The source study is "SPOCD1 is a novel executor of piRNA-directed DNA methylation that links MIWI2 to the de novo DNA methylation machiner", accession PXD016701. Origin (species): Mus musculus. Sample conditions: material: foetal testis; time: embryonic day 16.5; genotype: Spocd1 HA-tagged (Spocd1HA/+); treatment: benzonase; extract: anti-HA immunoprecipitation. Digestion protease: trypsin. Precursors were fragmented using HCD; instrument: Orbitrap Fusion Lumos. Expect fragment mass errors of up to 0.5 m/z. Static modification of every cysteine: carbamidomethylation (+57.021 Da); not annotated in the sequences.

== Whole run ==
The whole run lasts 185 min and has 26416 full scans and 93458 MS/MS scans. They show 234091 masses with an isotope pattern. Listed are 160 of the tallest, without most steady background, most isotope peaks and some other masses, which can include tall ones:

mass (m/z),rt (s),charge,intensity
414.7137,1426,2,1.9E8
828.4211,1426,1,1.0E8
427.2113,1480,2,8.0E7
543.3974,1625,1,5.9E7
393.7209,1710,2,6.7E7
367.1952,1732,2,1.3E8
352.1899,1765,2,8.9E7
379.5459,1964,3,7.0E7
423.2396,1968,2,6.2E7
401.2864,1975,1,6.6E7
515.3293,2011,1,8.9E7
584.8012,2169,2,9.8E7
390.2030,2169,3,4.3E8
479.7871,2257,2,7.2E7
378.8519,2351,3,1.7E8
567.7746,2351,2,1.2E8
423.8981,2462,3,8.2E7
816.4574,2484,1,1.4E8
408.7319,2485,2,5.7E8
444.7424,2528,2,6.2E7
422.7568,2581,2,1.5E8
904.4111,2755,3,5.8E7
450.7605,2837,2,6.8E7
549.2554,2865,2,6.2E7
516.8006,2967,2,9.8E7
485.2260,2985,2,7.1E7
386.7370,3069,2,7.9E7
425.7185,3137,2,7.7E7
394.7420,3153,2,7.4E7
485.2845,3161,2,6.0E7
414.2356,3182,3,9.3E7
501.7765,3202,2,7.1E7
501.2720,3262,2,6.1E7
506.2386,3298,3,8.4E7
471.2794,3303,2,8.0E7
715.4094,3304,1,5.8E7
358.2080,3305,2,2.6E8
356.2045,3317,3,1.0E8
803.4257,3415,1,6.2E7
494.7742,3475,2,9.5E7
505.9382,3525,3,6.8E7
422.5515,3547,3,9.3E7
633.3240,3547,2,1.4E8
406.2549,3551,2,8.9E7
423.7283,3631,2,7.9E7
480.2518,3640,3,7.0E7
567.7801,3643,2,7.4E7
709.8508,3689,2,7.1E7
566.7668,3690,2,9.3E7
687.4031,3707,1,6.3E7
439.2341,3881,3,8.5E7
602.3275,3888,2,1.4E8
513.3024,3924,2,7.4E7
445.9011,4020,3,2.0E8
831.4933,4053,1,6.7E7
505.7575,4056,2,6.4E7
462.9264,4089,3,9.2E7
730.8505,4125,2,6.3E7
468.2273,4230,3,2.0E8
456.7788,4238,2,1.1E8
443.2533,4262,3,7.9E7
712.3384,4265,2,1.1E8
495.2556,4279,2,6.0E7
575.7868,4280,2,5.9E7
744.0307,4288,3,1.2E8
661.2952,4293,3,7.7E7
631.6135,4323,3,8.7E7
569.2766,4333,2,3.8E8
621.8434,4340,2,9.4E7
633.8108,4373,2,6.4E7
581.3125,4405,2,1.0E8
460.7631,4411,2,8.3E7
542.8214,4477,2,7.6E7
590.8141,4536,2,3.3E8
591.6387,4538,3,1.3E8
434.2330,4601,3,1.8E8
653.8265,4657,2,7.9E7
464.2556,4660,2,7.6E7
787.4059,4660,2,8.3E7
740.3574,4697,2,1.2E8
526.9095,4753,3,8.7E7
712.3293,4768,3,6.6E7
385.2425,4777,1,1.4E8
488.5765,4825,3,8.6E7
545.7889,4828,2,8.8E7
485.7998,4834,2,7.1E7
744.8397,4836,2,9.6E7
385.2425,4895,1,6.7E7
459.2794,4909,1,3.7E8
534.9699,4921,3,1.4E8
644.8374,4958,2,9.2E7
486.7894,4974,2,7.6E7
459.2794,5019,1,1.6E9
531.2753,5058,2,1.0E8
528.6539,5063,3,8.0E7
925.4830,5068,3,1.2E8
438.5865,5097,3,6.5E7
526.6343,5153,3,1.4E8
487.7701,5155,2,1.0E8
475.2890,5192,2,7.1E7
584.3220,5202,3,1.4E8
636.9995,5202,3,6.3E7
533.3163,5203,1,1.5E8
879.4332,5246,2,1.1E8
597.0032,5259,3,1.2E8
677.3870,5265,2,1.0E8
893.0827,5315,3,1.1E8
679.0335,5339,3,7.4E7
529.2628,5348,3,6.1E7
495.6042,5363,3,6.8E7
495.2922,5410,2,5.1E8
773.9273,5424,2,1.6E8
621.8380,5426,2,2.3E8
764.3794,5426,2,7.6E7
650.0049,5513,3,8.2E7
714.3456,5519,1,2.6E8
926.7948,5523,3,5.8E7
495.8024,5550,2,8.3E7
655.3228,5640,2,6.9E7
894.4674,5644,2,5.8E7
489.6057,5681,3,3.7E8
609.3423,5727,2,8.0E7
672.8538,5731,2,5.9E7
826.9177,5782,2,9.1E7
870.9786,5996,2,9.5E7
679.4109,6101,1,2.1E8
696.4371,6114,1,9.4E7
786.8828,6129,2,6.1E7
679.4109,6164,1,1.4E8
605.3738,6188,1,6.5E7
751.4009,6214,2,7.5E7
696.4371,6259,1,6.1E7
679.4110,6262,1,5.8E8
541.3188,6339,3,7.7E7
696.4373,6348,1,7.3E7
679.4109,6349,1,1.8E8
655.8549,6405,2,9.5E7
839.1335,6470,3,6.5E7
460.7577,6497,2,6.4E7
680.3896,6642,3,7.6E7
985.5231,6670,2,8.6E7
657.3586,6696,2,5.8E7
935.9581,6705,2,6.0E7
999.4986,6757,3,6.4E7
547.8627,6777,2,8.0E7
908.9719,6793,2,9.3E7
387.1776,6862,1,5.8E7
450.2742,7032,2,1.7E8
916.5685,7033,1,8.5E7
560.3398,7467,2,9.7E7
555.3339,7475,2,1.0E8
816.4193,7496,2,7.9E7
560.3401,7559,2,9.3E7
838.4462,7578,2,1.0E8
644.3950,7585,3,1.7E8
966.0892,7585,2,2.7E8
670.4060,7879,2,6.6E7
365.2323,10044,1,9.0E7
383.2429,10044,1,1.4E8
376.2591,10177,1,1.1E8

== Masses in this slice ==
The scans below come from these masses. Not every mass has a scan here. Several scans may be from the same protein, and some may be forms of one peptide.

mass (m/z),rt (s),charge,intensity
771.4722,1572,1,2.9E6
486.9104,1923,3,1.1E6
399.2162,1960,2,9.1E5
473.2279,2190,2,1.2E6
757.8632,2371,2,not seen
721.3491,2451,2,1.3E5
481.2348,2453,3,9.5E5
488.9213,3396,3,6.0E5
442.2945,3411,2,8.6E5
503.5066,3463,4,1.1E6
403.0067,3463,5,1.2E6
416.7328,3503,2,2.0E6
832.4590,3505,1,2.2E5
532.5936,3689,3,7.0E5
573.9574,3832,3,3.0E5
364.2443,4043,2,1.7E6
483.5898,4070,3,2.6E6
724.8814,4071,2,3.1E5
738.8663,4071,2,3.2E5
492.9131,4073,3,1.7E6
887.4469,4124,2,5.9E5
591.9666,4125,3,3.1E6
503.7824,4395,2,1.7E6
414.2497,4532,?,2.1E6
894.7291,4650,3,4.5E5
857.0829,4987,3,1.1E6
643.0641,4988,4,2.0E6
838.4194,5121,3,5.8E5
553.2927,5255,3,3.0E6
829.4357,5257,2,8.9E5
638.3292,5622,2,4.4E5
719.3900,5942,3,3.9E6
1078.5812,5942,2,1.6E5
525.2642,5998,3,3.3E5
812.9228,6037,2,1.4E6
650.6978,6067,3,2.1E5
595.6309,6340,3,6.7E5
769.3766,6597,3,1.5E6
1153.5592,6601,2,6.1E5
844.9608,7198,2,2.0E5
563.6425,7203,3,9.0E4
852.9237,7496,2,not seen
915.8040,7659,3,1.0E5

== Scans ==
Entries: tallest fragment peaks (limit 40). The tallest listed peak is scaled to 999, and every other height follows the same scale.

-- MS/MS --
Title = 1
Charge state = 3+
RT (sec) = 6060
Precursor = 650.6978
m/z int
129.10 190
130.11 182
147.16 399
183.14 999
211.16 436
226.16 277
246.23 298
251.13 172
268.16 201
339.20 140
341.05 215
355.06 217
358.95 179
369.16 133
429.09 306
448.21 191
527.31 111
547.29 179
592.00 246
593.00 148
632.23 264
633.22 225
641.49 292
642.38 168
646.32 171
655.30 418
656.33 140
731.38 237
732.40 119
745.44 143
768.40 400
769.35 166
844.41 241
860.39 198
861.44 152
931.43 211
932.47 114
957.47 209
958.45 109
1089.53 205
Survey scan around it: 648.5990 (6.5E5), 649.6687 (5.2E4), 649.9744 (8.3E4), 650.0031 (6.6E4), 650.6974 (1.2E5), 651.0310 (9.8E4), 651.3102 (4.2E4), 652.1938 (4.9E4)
Matches: {"HLIYQIPQLLVNQENK": "high"}
Interpreted peaks:
147.16 y1
632.23 y5
731.38 y6
844.41 y7
957.47 y8
592.00 y10^2
251.13 b2
527.31 b4
655.30 b5
768.40 b6
129.10 y1-H2O
1089.53 b9-NH3
656.33 b5 isotope
732.40 y6 isotope
769.35 b6 isotope
958.45 y8 isotope

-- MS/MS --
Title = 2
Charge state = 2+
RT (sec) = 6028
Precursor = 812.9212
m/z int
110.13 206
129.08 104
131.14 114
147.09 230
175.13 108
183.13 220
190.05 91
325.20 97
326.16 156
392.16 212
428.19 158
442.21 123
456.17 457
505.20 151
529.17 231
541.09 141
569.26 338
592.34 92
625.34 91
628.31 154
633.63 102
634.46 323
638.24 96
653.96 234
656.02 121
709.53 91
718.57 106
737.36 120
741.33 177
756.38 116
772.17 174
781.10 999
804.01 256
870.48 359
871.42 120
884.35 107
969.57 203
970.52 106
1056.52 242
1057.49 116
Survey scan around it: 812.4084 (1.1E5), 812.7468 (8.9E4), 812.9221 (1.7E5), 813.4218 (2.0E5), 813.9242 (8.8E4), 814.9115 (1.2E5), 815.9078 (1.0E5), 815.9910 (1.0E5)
Matches: {"[Acetyl]-M[Oxidation]EHLSVELVSGPLR": "high"}
Interpreted peaks:
175.13 y1
442.21 y4
529.17 y5
628.31 y6
741.33 y7
870.48 y8
969.57 y9
1056.52 y10
653.96 y12^2
718.57 y13^2
190.05 b1
456.17 b3
569.26 b4
656.02 b5
884.35 b7
592.34 b10^2
638.24 b5-H2O
737.36 b6-H2O
428.19 a3
541.09 a4
804.01 prec-H2O^2
110.13 Imm-H
871.42 y8 isotope
970.52 y9 isotope
1057.49 y10 isotope

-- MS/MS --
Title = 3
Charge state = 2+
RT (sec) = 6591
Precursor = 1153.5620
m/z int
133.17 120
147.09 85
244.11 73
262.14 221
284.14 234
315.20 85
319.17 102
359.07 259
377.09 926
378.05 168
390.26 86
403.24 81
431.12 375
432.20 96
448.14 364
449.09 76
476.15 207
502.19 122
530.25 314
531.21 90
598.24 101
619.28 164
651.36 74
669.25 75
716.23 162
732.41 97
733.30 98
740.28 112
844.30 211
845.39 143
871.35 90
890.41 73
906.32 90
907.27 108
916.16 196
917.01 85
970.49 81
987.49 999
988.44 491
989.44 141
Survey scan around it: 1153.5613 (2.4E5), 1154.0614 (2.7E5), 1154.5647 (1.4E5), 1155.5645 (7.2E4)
Matches: {"CTDVPGEFVWQPGTLTQAATK": "high"}
Interpreted peaks:
147.09 y1
319.17 y3
390.26 y4
619.28 y6
732.41 y7
890.41 y9
987.49 y10
651.36 y12^2
916.16 y17^2
262.14 b2
377.09 b3
476.15 b4
906.32 b8
970.49 y10-NH3
244.11 b2-H2O
359.07 b3-H2O
448.14 a4
378.05 b3 isotope
988.44 y10 isotope

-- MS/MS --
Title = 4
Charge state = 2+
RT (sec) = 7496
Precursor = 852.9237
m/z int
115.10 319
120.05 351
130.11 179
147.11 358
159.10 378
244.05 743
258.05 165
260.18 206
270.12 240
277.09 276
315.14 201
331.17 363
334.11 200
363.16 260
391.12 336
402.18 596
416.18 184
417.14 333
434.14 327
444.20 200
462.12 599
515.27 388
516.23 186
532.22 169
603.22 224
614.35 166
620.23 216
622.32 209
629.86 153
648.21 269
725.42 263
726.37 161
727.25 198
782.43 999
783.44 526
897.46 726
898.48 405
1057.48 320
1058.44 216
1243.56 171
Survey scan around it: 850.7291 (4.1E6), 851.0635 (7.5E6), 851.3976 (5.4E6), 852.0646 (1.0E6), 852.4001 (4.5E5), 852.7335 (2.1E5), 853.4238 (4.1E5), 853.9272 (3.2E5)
Matches: {"GGEFAWCDGPLLAALK": "high"}
Interpreted peaks:
147.11 y1
260.18 y2
331.17 y3
402.18 y4
515.27 y5
725.42 y7
782.43 y8
897.46 y9
1057.48 y10
1243.56 y11
622.32 y11^2
115.10 b2
244.05 b3
391.12 b4
462.12 b5
648.21 b6
130.11 y1-NH3
444.20 b5-H2O
363.16 a4
434.14 a5
620.23 a6
120.05 Imm-F
159.10 Imm-W
726.37 y7 isotope
783.44 y8 isotope
898.48 y9 isotope
1058.44 y10 isotope

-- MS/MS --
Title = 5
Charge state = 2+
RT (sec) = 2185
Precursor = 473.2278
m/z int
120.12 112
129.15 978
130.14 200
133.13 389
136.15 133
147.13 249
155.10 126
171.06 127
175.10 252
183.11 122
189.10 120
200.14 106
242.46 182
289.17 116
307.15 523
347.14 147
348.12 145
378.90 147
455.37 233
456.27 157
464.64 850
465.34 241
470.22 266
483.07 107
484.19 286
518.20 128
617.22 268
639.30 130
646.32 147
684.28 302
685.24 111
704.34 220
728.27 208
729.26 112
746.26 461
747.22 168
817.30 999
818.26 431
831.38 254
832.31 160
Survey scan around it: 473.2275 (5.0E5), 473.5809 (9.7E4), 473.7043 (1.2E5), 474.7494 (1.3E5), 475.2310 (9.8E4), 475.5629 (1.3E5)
Matches: {"KAEFYCK": "high"}
Interpreted peaks:
147.13 y1
307.15 y2
470.22 y3
617.22 y4
746.26 y5
817.30 y6
200.14 b2
639.30 b5
129.15 y1-H2O
289.17 y2-H2O
728.27 y5-H2O
183.11 b2-NH3
464.64 prec-H2O^2
120.12 Imm-F
136.15 Imm-Y
747.22 y5 isotope
818.26 y6 isotope

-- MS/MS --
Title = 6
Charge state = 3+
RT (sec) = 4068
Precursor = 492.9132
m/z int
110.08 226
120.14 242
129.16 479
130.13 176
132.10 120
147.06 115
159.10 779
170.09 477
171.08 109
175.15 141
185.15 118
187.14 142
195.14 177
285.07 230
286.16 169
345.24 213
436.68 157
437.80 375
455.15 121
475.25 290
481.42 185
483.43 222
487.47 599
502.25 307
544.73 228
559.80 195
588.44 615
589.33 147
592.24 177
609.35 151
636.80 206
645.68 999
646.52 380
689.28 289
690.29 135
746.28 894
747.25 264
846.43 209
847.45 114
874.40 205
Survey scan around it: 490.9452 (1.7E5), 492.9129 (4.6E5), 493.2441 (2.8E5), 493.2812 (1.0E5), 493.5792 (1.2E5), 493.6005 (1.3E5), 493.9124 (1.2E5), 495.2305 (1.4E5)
Matches: {"WDSTLKGPGSLCR": "high"}
Interpreted peaks:
175.15 y1
592.24 y5
689.28 y6
345.24 y6^2
746.28 y7
874.40 y8
437.80 y8^2
544.73 y10^2
588.44 y11^2
645.68 y12^2
636.80 y12-H2O^2
159.10 Imm-W
690.29 y6 isotope
747.25 y7 isotope

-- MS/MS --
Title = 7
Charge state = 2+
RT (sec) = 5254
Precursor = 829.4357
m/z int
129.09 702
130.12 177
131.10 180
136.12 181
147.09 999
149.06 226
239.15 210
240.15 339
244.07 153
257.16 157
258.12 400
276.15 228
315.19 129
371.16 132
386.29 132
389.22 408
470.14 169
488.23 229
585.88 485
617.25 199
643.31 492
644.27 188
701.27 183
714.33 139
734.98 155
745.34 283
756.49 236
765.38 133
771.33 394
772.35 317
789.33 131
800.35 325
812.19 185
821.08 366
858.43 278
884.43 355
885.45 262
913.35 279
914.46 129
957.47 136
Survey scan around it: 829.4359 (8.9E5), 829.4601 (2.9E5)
Matches: {"KQEEADVIQEVLEK": "high"}
Interpreted peaks:
147.09 y1
276.15 y2
389.22 y3
488.23 y4
617.25 y5
745.34 y6
858.43 y7
957.47 y8
765.38 y13^2
257.16 b2
386.29 b3
701.27 b6
800.35 b7
913.35 b8
585.88 b10^2
129.09 y1-H2O
371.16 y3-H2O
239.15 b2-H2O
240.15 b2-NH3
756.49 b13^2 or y13-H2O^2
914.46 b8 isotope

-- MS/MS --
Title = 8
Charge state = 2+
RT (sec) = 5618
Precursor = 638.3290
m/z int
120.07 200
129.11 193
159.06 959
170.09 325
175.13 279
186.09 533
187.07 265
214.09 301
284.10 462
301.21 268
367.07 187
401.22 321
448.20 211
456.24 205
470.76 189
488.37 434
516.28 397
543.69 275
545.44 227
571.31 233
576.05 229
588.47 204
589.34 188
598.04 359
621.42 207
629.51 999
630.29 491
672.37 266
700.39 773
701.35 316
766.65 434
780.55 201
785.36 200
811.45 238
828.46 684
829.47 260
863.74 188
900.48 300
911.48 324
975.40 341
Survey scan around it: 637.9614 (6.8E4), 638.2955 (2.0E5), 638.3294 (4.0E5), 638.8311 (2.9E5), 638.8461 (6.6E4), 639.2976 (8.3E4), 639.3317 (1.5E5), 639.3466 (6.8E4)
Matches: {"WNM[Oxidation]QALDIIR": "high"}
Interpreted peaks:
175.13 y1
401.22 y3
516.28 y4
700.39 y6
828.46 y7
975.40 y8
488.37 y8^2
545.44 y9^2
301.21 b2
448.20 b3
576.05 b4
811.45 y7-NH3
284.10 b2-NH3
701.35 y6 isotope
829.47 y7 isotope

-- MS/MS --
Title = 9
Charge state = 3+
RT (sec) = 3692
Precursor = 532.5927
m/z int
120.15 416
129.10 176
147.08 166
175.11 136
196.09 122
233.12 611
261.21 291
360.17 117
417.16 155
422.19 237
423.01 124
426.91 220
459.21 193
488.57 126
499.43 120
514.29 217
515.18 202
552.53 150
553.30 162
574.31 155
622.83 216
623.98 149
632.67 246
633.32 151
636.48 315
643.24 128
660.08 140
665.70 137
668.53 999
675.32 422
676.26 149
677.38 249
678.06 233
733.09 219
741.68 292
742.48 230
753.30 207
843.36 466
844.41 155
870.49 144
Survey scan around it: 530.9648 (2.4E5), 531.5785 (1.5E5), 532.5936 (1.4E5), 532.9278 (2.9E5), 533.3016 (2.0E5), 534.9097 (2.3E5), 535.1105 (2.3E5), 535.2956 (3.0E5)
Matches: {"LFACM[Oxidation]NPATDVGKR": "high"}
Interpreted peaks:
175.11 y1
360.17 y3
459.21 y4
574.31 y5
675.32 y6
843.36 y8
632.67 y11^2
668.53 y12^2
741.68 y13^2
261.21 b2
753.30 b6
233.12 a2
422.19 y8^2 or y11^3
120.15 Imm-F
676.26 y6 isotope
844.41 y8 isotope

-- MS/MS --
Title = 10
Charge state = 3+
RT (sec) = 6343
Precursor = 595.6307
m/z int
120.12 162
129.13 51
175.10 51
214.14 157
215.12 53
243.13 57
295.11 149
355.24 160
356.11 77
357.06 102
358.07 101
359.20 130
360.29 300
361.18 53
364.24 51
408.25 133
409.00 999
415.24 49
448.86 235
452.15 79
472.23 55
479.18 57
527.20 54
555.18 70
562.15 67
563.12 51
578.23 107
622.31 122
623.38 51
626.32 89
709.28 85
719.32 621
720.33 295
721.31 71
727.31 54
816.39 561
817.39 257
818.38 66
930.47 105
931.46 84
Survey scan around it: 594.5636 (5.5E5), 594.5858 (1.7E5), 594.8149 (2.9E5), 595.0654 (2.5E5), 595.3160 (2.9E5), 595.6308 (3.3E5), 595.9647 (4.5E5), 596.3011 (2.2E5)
Matches: {"FM[Oxidation]LFATQNPPGLYGGR": "high"}
Interpreted peaks:
175.10 y1
452.15 y4
622.31 y6
719.32 y7
360.29 y7^2
816.39 y8
409.00 y8^2
930.47 y9
295.11 b2
408.25 b3
555.18 b4
626.32 b5
727.31 b6
214.14 y2-H2O
709.28 b6-H2O
120.12 Imm-F
623.38 y6 isotope
720.33 y7 isotope
817.39 y8 isotope

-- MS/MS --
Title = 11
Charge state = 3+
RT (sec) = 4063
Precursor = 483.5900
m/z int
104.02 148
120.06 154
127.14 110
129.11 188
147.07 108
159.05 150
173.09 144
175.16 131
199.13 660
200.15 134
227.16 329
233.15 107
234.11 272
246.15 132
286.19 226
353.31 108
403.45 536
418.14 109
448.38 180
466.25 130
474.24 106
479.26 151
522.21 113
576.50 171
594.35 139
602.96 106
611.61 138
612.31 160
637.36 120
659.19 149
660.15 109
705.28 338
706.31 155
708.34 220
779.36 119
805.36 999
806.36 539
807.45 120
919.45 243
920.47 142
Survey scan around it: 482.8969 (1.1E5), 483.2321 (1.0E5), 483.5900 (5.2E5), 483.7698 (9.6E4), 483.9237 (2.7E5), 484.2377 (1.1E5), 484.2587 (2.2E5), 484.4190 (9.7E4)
Matches: {"ILATMNPGGDFGKK": "high"}
Interpreted peaks:
147.07 y1
479.26 y4
594.35 y5
708.34 y7
805.36 y8
403.45 y8^2
919.45 y9
576.50 y11^2
227.16 b2
129.11 y1-H2O
602.96 y12-H2O^2
199.13 a2
104.02 Imm-M
120.06 Imm-F
806.36 y8 isotope
920.47 y9 isotope

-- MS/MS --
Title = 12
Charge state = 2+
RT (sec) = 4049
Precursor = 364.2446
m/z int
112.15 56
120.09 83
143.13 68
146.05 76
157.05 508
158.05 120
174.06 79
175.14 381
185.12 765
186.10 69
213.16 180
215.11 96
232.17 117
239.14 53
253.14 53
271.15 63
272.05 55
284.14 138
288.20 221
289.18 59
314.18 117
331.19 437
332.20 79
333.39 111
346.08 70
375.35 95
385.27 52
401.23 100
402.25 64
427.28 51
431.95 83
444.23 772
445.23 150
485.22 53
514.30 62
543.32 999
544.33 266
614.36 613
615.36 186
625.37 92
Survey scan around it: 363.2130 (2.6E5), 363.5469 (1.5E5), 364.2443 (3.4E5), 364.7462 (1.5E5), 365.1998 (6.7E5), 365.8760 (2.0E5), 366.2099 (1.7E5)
Matches: {"LAVLVGR": "high"}
Interpreted peaks:
175.14 y1
232.17 y2
331.19 y3
444.23 y4
543.32 y5
614.36 y6
185.12 b2
284.14 b3
215.11 y2-NH3
314.18 y3-NH3
427.28 y4-NH3
157.05 a2 or y1-H2O
445.23 y4 isotope
544.33 y5 isotope
615.36 y6 isotope

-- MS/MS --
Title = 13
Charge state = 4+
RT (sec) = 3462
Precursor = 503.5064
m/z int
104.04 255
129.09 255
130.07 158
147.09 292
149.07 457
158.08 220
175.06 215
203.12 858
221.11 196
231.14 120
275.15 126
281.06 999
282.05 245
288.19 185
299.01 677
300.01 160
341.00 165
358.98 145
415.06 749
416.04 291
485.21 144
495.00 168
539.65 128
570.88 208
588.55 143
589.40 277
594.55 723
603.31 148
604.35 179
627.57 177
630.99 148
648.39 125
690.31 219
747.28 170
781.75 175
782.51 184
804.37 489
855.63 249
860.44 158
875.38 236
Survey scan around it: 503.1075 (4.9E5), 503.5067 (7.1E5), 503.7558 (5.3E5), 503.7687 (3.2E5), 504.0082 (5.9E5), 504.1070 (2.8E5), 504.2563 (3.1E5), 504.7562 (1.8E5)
Matches: {"MVAFNNHIDHEVTVEKK": "high"}
Interpreted peaks:
147.09 y1
275.15 y2
604.35 y5
855.63 y14^2
570.88 y14^3
594.55 y15^3
627.57 y16^3
231.14 b2
804.37 b14^2
129.09 y1-H2O
203.12 a2
485.21 y8^2 or y4-H2O
104.04 Imm-M

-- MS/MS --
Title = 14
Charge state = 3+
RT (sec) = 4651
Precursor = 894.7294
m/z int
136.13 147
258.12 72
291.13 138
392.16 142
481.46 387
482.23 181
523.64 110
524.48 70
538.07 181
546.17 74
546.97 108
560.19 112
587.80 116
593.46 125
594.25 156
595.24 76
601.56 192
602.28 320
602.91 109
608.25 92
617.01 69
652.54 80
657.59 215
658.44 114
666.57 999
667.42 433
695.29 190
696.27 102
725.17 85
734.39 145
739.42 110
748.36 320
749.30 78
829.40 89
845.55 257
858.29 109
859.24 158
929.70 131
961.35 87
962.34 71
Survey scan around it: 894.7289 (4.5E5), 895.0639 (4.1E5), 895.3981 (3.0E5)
Matches: {"INNHEHTDIQEYIGCYTSDTSGK": "high"}
Interpreted peaks:
291.13 y3
392.16 y4
594.25 y6
695.29 y7
858.29 y8
608.25 b5
961.35 b8
481.46 b8^2
602.28 b10^2
666.57 b11^2
829.40 b7-NH3
136.13 Imm-Y
696.27 y7 isotope

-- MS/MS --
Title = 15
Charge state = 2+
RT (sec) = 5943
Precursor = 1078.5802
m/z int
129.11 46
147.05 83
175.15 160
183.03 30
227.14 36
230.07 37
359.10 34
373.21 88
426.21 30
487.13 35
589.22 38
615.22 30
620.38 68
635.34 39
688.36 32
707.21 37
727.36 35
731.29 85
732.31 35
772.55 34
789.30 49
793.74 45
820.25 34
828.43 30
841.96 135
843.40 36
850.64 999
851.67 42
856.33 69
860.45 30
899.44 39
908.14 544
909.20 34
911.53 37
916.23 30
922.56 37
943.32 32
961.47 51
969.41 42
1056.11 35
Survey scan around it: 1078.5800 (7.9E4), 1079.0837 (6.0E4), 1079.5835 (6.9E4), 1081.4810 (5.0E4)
Matches: {"LLDDNRELLITETQEVVR": "high"}
Interpreted peaks:
175.15 y1
373.21 y3
731.29 y6
860.45 y7
961.47 y8
850.64 y14^2
908.14 y15^2
227.14 b2
727.36 b6
856.33 b7
969.41 b8
843.40 y7-NH3
828.43 a7
841.96 y14-H2O^2 or y14-NH3^2
732.31 y6 isotope

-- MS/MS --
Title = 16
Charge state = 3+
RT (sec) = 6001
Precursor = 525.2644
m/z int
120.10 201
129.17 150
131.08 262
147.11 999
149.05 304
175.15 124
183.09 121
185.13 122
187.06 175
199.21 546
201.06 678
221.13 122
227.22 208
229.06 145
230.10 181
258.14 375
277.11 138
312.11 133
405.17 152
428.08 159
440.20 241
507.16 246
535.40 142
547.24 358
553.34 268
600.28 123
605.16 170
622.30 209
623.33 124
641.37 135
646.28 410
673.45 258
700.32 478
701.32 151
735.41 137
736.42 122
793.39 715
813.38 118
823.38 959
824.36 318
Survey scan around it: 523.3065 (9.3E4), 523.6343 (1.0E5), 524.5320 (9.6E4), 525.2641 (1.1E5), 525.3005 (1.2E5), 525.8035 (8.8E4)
Matches: {"DLM[Oxidation]EAANIFLQHR": "high"}
Interpreted peaks:
175.15 y1
312.11 y2
440.20 y3
553.34 y4
277.11 y4^2
700.32 y5
813.38 y6
535.40 y9^2
600.28 y10^2
673.45 y11^2
229.06 b2
201.06 a2
120.10 Imm-F
701.32 y5 isotope

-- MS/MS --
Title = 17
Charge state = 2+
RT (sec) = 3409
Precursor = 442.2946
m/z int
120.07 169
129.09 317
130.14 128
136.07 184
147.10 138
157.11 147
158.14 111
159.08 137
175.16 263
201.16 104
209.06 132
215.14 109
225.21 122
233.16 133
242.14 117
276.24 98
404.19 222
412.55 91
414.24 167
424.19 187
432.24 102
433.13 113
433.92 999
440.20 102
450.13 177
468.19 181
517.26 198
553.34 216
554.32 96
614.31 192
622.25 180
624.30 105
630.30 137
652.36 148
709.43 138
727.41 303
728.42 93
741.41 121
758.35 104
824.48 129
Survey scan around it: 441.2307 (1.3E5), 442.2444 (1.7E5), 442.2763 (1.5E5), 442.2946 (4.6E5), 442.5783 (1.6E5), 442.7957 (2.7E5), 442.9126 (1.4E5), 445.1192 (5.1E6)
Against scan 12, this peptide measures about 156.10 Da heavier. Shared peaks include scan 12's y1 and y6. Shifted by that mass: scan 12's b3 to 440.20 (b4 here).
Matches: {"RLAVLVGR": "high"}
Interpreted peaks:
175.16 y1
614.31 y6
727.41 y7
440.20 b4
553.34 b5
652.36 b6
709.43 b7
129.09 a1
242.14 a2
433.13 prec-H2O^2
554.32 b5 isotope
728.42 y7 isotope

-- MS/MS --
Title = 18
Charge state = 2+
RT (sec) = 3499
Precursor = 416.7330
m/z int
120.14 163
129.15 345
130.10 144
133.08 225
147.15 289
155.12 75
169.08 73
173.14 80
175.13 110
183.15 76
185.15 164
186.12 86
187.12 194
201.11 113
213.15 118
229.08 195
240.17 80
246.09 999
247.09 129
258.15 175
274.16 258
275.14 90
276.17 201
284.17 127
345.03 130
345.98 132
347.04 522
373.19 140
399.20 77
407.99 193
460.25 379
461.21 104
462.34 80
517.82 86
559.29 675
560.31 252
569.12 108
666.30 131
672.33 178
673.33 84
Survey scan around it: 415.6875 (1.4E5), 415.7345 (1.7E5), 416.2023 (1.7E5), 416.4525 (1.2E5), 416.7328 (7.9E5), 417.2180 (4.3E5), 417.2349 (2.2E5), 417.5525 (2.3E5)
Matches: {"CLVLAEK": "high"}
Interpreted peaks:
147.15 y1
276.17 y2
347.04 y3
460.25 y4
559.29 y5
672.33 y6
274.16 b2
373.19 b3
129.15 y1-H2O
258.15 y2-H2O
133.08 a1
246.09 a2
407.99 prec-H2O^2
461.21 y4 isotope
560.31 y5 isotope
673.33 y6 isotope

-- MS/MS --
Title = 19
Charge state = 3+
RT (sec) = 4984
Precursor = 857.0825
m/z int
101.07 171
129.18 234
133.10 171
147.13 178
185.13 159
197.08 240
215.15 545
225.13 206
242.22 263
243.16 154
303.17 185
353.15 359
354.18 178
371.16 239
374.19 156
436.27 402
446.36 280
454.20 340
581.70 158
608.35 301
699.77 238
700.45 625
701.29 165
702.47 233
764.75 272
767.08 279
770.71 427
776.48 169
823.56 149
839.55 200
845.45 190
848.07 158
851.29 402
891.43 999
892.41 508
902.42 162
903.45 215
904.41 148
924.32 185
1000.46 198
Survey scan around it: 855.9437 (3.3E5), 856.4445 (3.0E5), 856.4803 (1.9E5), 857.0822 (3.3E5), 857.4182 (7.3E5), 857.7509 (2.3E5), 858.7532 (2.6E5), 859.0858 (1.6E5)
Matches: {"ELQTVSEHIHSCLGSPADSFAGVK": "fairly high"}
Interpreted peaks:
147.13 y1
303.17 y3
374.19 y4
608.35 y6
891.43 y9
446.36 y9^2
767.08 y15^2
823.56 y16^2
1000.46 y19^2
700.45 y20^3
371.16 b3
924.32 b8
129.18 y1-H2O
225.13 b2-H2O
353.15 b3-H2O
454.20 b4-H2O
702.47 b12-H2O^2
215.15 a2
776.48 y22^3 or y8-H2O
851.29 prec-H2O^3
892.41 y9 isotope

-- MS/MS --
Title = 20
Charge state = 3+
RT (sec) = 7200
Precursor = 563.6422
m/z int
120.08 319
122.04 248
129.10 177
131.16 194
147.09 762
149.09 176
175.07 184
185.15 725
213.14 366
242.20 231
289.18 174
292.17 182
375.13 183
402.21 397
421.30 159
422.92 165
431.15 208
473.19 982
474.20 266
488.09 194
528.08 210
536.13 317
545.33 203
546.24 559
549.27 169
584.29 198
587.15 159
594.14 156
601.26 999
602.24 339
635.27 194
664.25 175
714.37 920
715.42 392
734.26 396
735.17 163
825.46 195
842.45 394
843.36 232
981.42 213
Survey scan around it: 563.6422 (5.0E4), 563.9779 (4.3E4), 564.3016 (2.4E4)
Matches: {"LVVDCFLQLQALNR": "high"}
Interpreted peaks:
175.07 y1
289.18 y2
402.21 y3
473.19 y4
601.26 y5
714.37 y6
842.45 y7
213.14 b2
587.15 b5
734.26 b6
488.09 b8^2
584.29 y5-NH3
635.27 b11-H2O^2
185.15 a2
120.08 Imm-F
474.20 y4 isotope
602.24 y5 isotope
715.42 y6 isotope
735.17 b6 isotope
843.36 y7 isotope

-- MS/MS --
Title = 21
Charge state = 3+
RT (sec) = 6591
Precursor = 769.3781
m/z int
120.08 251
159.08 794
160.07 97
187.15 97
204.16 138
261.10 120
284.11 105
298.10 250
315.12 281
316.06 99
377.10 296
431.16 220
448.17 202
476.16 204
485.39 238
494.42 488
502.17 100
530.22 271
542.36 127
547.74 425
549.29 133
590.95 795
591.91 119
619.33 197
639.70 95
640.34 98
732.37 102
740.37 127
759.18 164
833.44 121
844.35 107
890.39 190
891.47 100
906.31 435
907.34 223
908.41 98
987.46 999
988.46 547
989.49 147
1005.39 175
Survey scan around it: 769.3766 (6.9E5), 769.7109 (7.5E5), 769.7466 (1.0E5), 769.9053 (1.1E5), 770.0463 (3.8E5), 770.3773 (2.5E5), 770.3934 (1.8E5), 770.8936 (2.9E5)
Same neutral mass as scan 3, in a different charge state and at about the same time. Recurring here: that scan's b3, b4, b8, y6, y7, y9 and y10.
Matches: {"CTDVPGEFVWQPGTLTQAATK": "high"}
Interpreted peaks:
619.33 y6
732.37 y7
833.44 y8
890.39 y9
987.46 y10
494.42 y10^2
377.10 b3
476.16 b4
759.18 b7
906.31 b8
1005.39 b9
844.35 b15^2
485.39 y10-H2O^2
549.29 y11-H2O^2
448.17 a4
120.08 Imm-F
159.08 Imm-W
891.47 y9 isotope
907.34 b8 isotope
988.46 y10 isotope

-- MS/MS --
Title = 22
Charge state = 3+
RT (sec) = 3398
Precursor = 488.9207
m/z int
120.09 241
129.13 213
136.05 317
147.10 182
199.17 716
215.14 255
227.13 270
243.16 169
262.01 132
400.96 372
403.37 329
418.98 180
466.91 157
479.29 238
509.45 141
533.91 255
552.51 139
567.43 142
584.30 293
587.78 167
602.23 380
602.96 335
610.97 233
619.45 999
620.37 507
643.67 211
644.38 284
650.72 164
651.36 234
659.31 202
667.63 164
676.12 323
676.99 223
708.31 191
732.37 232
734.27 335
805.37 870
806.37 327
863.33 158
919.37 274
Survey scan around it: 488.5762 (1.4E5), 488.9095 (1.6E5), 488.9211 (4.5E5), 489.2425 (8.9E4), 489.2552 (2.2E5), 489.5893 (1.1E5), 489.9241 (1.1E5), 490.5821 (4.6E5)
Against scan 11, the neutral mass is about 15.99 Da heavier. The peaks in common include that scan's b2, y1, y4, y7, y8, y8^2 and y9. Moved by the same mass, divided by the ion's charge: that scan's y11^2 to 584.30.
Matches: {"ILATM[Oxidation]NPGGDFGKK": "high"}
Interpreted peaks:
147.10 y1
479.29 y4
651.36 y6
708.31 y7
805.37 y8
403.37 y8^2
919.37 y9
533.91 y10^2
584.30 y11^2
676.12 y13^2
227.13 b2
567.43 b11^2
610.97 y12-H2O^2
199.17 a2
120.09 Imm-F
806.37 y8 isotope

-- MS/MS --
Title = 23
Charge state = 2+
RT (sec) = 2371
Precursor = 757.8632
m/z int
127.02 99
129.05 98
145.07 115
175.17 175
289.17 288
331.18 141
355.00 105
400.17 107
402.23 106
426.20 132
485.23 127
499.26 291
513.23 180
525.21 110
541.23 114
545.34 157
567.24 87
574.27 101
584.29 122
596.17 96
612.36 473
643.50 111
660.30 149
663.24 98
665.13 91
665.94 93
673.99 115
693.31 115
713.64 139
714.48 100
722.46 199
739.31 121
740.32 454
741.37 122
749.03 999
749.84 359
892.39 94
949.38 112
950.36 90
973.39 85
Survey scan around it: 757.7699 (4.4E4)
Matches: {"APQEVSEAERENR": "high"}
Interpreted peaks:
175.17 y1
289.17 y2
574.27 y4
545.34 y9^2
673.99 y11^2
722.46 y12^2
426.20 b4
525.21 b5
612.36 b6
400.17 y3-H2O
584.29 a6
749.03 prec-H2O^2

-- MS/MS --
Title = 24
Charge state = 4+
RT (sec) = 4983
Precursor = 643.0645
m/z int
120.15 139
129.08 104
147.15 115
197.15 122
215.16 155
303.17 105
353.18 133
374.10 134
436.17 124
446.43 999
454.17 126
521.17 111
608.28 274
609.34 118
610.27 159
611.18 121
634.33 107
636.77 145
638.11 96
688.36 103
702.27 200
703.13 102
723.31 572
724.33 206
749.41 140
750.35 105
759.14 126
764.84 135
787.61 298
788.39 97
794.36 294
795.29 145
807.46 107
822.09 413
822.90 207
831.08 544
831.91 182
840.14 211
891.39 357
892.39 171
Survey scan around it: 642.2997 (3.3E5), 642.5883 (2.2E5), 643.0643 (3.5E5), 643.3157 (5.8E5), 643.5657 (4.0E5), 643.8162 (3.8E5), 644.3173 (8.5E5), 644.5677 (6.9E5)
Same neutral mass as scan 19, in a different charge state and at about the same time. Recurring here: that scan's y1, y3, y4, y6, y9 and y9^2.
Matches: {"ELQTVSEHIHSCLGSPADSFAGVK": "fairly high"}
Interpreted peaks:
147.15 y1
303.17 y3
374.10 y4
521.17 y5
608.28 y6
723.31 y7
794.36 y8
891.39 y9
446.43 y9^2
840.14 b15^2
129.08 y1-H2O
454.17 b4-H2O
702.27 b12-H2O^2
831.08 b15-H2O^2
215.16 a2
120.15 Imm-F
609.34 y6 isotope
724.33 y7 isotope
795.29 y8 isotope
892.39 y9 isotope

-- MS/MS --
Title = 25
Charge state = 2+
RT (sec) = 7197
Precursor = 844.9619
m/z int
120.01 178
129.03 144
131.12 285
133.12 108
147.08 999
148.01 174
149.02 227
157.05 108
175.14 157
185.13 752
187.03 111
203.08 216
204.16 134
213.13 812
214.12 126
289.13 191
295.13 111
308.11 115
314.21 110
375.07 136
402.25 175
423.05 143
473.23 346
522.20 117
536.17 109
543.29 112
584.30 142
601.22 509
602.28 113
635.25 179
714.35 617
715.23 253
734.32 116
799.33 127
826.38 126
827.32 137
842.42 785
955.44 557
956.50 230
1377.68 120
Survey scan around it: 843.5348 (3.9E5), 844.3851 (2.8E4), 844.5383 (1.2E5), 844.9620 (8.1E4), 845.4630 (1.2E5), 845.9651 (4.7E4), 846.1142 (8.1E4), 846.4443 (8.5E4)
The same neutral mass as scan 20, at another charge and at about the same time. Recurring here: scan 20's b6, y1, y2, y3, y4, y5, y6 and y7.
Matches: {"LVVDCFLQLQALNR": "high"}
Interpreted peaks:
175.14 y1
289.13 y2
402.25 y3
473.23 y4
601.22 y5
714.35 y6
842.42 y7
955.44 y8
1377.68 y11
213.13 b2
734.32 b6
157.05 y1-H2O
584.30 y5-NH3
295.13 b3-NH3
185.13 a2
120.01 Imm-F
602.28 y5 isotope
715.23 y6 isotope
956.50 y8 isotope

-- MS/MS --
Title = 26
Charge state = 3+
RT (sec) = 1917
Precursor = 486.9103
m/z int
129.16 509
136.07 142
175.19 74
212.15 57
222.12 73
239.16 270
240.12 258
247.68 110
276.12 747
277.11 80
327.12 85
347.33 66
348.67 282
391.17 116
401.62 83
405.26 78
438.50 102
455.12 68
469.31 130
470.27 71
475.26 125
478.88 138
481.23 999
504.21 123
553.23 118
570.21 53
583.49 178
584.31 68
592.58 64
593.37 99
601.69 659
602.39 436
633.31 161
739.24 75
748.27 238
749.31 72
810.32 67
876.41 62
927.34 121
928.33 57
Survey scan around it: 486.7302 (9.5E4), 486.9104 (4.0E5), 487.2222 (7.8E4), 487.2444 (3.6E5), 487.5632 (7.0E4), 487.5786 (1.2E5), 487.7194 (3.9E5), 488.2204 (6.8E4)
Matches: {"QKPNDKDELDTR": "high"}
Interpreted peaks:
175.19 y1
276.12 y2
391.17 y3
504.21 y4
633.31 y5
748.27 y6
876.41 y7
553.23 y9^2
601.69 y10^2
401.62 y10^3
129.16 b2^2
239.16 b2-H2O
347.33 b6-H2O^2
469.31 b8-H2O^2
583.49 b10-H2O^2
481.23 prec-H2O^3
749.31 y6 isotope

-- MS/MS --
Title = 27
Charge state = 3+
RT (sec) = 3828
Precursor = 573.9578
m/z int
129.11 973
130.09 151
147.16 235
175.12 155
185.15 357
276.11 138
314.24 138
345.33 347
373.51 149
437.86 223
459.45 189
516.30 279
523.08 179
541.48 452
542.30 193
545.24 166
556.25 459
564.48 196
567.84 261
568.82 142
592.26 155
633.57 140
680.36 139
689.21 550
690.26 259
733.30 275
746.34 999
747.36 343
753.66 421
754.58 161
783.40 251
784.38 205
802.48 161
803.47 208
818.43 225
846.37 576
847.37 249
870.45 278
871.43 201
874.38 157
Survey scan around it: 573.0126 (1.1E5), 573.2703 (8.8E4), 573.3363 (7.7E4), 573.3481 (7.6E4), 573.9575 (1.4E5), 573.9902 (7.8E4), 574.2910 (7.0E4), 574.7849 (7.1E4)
Compared with scan 6, the neutral mass is about 243.13 Da heavier. Shared peaks include that scan's y1, y5, y6, y6^2, y7, y8 and y8^2.
Matches: {"SRWDSTLKGPGSLCR": "high"}
Interpreted peaks:
175.12 y1
592.26 y5
689.21 y6
345.33 y6^2
746.34 y7
373.51 y7^2
874.38 y8
437.86 y8^2
733.30 b6
846.37 b7
516.30 b9^2
690.26 y6 isotope
747.36 y7 isotope
847.37 b7 isotope

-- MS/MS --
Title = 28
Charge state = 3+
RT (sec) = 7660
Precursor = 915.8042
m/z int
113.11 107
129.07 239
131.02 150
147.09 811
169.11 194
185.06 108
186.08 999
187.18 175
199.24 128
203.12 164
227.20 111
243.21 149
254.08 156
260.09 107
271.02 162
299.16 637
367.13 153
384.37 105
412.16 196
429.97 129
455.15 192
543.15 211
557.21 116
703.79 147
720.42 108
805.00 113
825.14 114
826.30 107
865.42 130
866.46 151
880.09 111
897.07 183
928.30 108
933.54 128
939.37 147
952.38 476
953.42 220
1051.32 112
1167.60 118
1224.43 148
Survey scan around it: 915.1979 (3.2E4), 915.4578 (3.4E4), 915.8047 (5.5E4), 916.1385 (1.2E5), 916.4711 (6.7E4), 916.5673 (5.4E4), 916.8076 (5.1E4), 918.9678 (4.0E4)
Matches: {"ANILEDVNLDELKNLVSTQCSELK": "fairly high"}
Interpreted peaks:
147.09 y1
260.09 y2
865.42 y7
952.38 y8
703.79 y12^2
825.14 y14^2
939.37 y16^2
1167.60 y20^2
1224.43 y21^2
186.08 b2
299.16 b3
412.16 b4
129.07 y1-H2O
243.21 y2-NH3
169.11 b2-NH3
953.42 y8 isotope

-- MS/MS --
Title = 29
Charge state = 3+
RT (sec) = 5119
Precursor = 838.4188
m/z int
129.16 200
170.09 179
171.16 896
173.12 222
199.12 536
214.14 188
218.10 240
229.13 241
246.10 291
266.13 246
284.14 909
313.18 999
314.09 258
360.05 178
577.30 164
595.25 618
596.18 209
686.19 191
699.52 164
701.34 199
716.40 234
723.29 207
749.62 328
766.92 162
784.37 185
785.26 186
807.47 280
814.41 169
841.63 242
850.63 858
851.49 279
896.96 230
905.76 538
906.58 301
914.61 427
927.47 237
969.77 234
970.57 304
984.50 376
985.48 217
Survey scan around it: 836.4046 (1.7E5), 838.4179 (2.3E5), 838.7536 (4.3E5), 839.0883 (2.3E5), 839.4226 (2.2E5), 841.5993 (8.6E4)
Matches: {"VVNMNQQSDTADLLGGFKPVDHK": "fairly high"}
Interpreted peaks:
284.14 y2
595.25 y5
723.29 y6
927.47 y8
984.50 y9
749.62 y14^2
850.63 y16^2
914.61 y17^2
199.12 b2
313.18 b3
686.19 b6
814.41 b7
129.16 y1-H2O
266.13 y2-H2O
577.30 y5-H2O
841.63 y16-H2O^2
171.16 a2
596.18 y5 isotope
985.48 y9 isotope

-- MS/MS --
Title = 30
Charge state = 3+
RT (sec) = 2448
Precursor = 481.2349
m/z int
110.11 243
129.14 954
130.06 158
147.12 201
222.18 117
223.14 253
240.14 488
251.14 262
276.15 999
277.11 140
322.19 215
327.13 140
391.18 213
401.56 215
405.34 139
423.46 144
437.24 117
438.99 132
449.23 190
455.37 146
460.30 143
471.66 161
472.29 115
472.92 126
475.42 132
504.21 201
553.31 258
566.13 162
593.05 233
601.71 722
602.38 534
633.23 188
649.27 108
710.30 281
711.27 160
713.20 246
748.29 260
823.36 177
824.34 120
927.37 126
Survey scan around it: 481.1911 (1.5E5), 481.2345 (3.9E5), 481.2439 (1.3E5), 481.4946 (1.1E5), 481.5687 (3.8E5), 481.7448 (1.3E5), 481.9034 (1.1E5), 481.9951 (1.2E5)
Relative to scan 26, this peptide measures about 17.03 Da lighter. Shared peaks include that scan's y2, y3, y4, y5, y6, y9^2, y10^2 and y10^3.
Matches: {"[Gln->pyro-Glu]-QKPNDKDELDTR": "high"}
Interpreted peaks:
276.15 y2
391.18 y3
504.21 y4
633.23 y5
748.29 y6
438.99 y7^2
553.31 y9^2
601.71 y10^2
401.56 y10^3
240.14 b2
566.13 b5
405.34 b7^2
423.46 b11^3
223.14 b2-NH3
475.42 prec-H2O^3

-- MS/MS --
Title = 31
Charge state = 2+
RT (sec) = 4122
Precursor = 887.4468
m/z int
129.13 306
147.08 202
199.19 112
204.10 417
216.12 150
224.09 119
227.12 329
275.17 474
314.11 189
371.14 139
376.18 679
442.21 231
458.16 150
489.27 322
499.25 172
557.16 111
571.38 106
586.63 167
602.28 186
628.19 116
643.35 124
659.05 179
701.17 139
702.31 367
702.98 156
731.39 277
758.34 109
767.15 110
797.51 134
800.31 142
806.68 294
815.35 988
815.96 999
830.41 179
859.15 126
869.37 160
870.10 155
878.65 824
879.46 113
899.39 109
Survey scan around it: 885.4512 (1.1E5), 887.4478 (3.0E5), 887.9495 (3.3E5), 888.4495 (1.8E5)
Matches: {"GSPESKDNEVELLTAGK": "high"}
Interpreted peaks:
147.08 y1
204.10 y2
275.17 y3
376.18 y4
489.27 y5
602.28 y6
731.39 y7
830.41 y8
659.05 y12^2
702.31 y13^2
767.15 y14^2
859.15 y16^2
371.14 b4
458.16 b5
701.17 b7
815.35 b8
643.35 b12^2
129.13 y1-H2O
224.09 b3-H2O
878.65 prec-H2O^2

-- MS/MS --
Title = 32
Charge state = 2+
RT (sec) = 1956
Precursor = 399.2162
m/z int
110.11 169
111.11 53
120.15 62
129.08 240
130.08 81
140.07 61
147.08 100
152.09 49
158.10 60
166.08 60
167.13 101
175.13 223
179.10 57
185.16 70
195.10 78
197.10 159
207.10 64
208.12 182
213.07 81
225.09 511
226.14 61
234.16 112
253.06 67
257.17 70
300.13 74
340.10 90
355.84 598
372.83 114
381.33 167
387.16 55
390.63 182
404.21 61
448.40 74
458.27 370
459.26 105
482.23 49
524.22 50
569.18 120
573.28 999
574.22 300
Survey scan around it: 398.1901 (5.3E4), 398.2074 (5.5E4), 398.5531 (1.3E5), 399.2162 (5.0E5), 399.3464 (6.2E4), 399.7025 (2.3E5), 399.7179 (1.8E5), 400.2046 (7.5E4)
Matches: {"SHDALVR": "high"}
Interpreted peaks:
175.13 y1
387.16 y3
458.27 y4
573.28 y5
355.84 y6^2
225.09 b2
340.10 b3
524.22 b5
158.10 y1-NH3
257.17 y2-NH3
207.10 b2-H2O
197.10 a2
110.11 Imm-H
459.26 y4 isotope
574.22 y5 isotope

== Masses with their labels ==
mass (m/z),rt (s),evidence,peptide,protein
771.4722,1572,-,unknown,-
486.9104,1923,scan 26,QKPNDKDELDTR,Mdn1
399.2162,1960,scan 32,SHDALVR,Mdn1
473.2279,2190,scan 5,KAEFYCK,Mdn1
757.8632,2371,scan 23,APQEVSEAERENR,Mdn1
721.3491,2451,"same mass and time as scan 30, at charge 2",[Gln->pyro-Glu]-QKPNDKDELDTR,Mdn1
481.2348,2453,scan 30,[Gln->pyro-Glu]-QKPNDKDELDTR,Mdn1
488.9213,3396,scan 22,ILATM[Oxidation]NPGGDFGKK,Mdn1
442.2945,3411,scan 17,RLAVLVGR,Mdn1
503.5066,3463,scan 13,MVAFNNHIDHEVTVEKK,Mdn1
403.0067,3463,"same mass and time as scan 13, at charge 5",MVAFNNHIDHEVTVEKK,Mdn1
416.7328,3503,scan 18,CLVLAEK,Mdn1
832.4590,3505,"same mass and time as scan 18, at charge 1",CLVLAEK,Mdn1
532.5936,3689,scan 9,LFACM[Oxidation]NPATDVGKR,Mdn1
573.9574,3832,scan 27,SRWDSTLKGPGSLCR,Mdn1
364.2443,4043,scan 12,LAVLVGR,Mdn1
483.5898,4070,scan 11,ILATMNPGGDFGKK,Mdn1
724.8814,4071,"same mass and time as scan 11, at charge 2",ILATMNPGGDFGKK,Mdn1
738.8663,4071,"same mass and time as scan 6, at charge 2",WDSTLKGPGSLCR,Mdn1
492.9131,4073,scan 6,WDSTLKGPGSLCR,Mdn1
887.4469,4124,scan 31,GSPESKDNEVELLTAGK,Mdn1
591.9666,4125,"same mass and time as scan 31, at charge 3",GSPESKDNEVELLTAGK,Mdn1
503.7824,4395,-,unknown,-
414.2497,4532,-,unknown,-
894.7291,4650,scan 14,INNHEHTDIQEYIGCYTSDTSGK,Mdn1
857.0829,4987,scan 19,ELQTVSEHIHSCLGSPADSFAGVK,Mdn1
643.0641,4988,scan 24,ELQTVSEHIHSCLGSPADSFAGVK,Mdn1
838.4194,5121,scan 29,VVNMNQQSDTADLLGGFKPVDHK,Mdn1
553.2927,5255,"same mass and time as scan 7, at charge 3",KQEEADVIQEVLEK,Mdn1
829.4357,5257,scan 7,KQEEADVIQEVLEK,Mdn1
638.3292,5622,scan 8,WNM[Oxidation]QALDIIR,Mdn1
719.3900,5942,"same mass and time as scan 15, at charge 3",LLDDNRELLITETQEVVR,Mdn1
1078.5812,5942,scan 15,LLDDNRELLITETQEVVR,Mdn1
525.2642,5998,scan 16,DLM[Oxidation]EAANIFLQHR,Mdn1
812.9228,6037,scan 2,[Acetyl]-M[Oxidation]EHLSVELVSGPLR,Mdn1
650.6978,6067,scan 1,HLIYQIPQLLVNQENK,Mdn1
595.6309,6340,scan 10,FM[Oxidation]LFATQNPPGLYGGR,Mdn1
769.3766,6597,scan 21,CTDVPGEFVWQPGTLTQAATK,Mdn1
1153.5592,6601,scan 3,CTDVPGEFVWQPGTLTQAATK,Mdn1
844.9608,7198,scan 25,LVVDCFLQLQALNR,Mdn1
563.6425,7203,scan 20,LVVDCFLQLQALNR,Mdn1
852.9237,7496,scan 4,GGEFAWCDGPLLAALK,Mdn1
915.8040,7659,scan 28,ANILEDVNLDELKNLVSTQCSELK,Mdn1

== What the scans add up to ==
- Scans 1, 2, 3, 4, 5, 6, 7, 8, 9, 10, 11, 12, 13, 14, 15, 16, 17, 18, 19, 20, 21, 22, 23, 24, 25, 26, 27, 28, 29, 30, 31 and 32: 27 peptides of Midasin (Mdn1, A2ANY6). These scans cover residues 1-14, 147-159, 178-184, 374-394, 521-533, 604-610, 697-719, 875-888, 1104-1126, 1163-1180, 1185-1200, 1308-1321, 1367-1374, 1430-1441, 1485-1508, 1512-1525, 1795-1810, 1915-1931, 2594-2603, 2749-2764, 2768-2791, 2807-2820, 2866-2889 and 3041-3055 of its 5589 residues.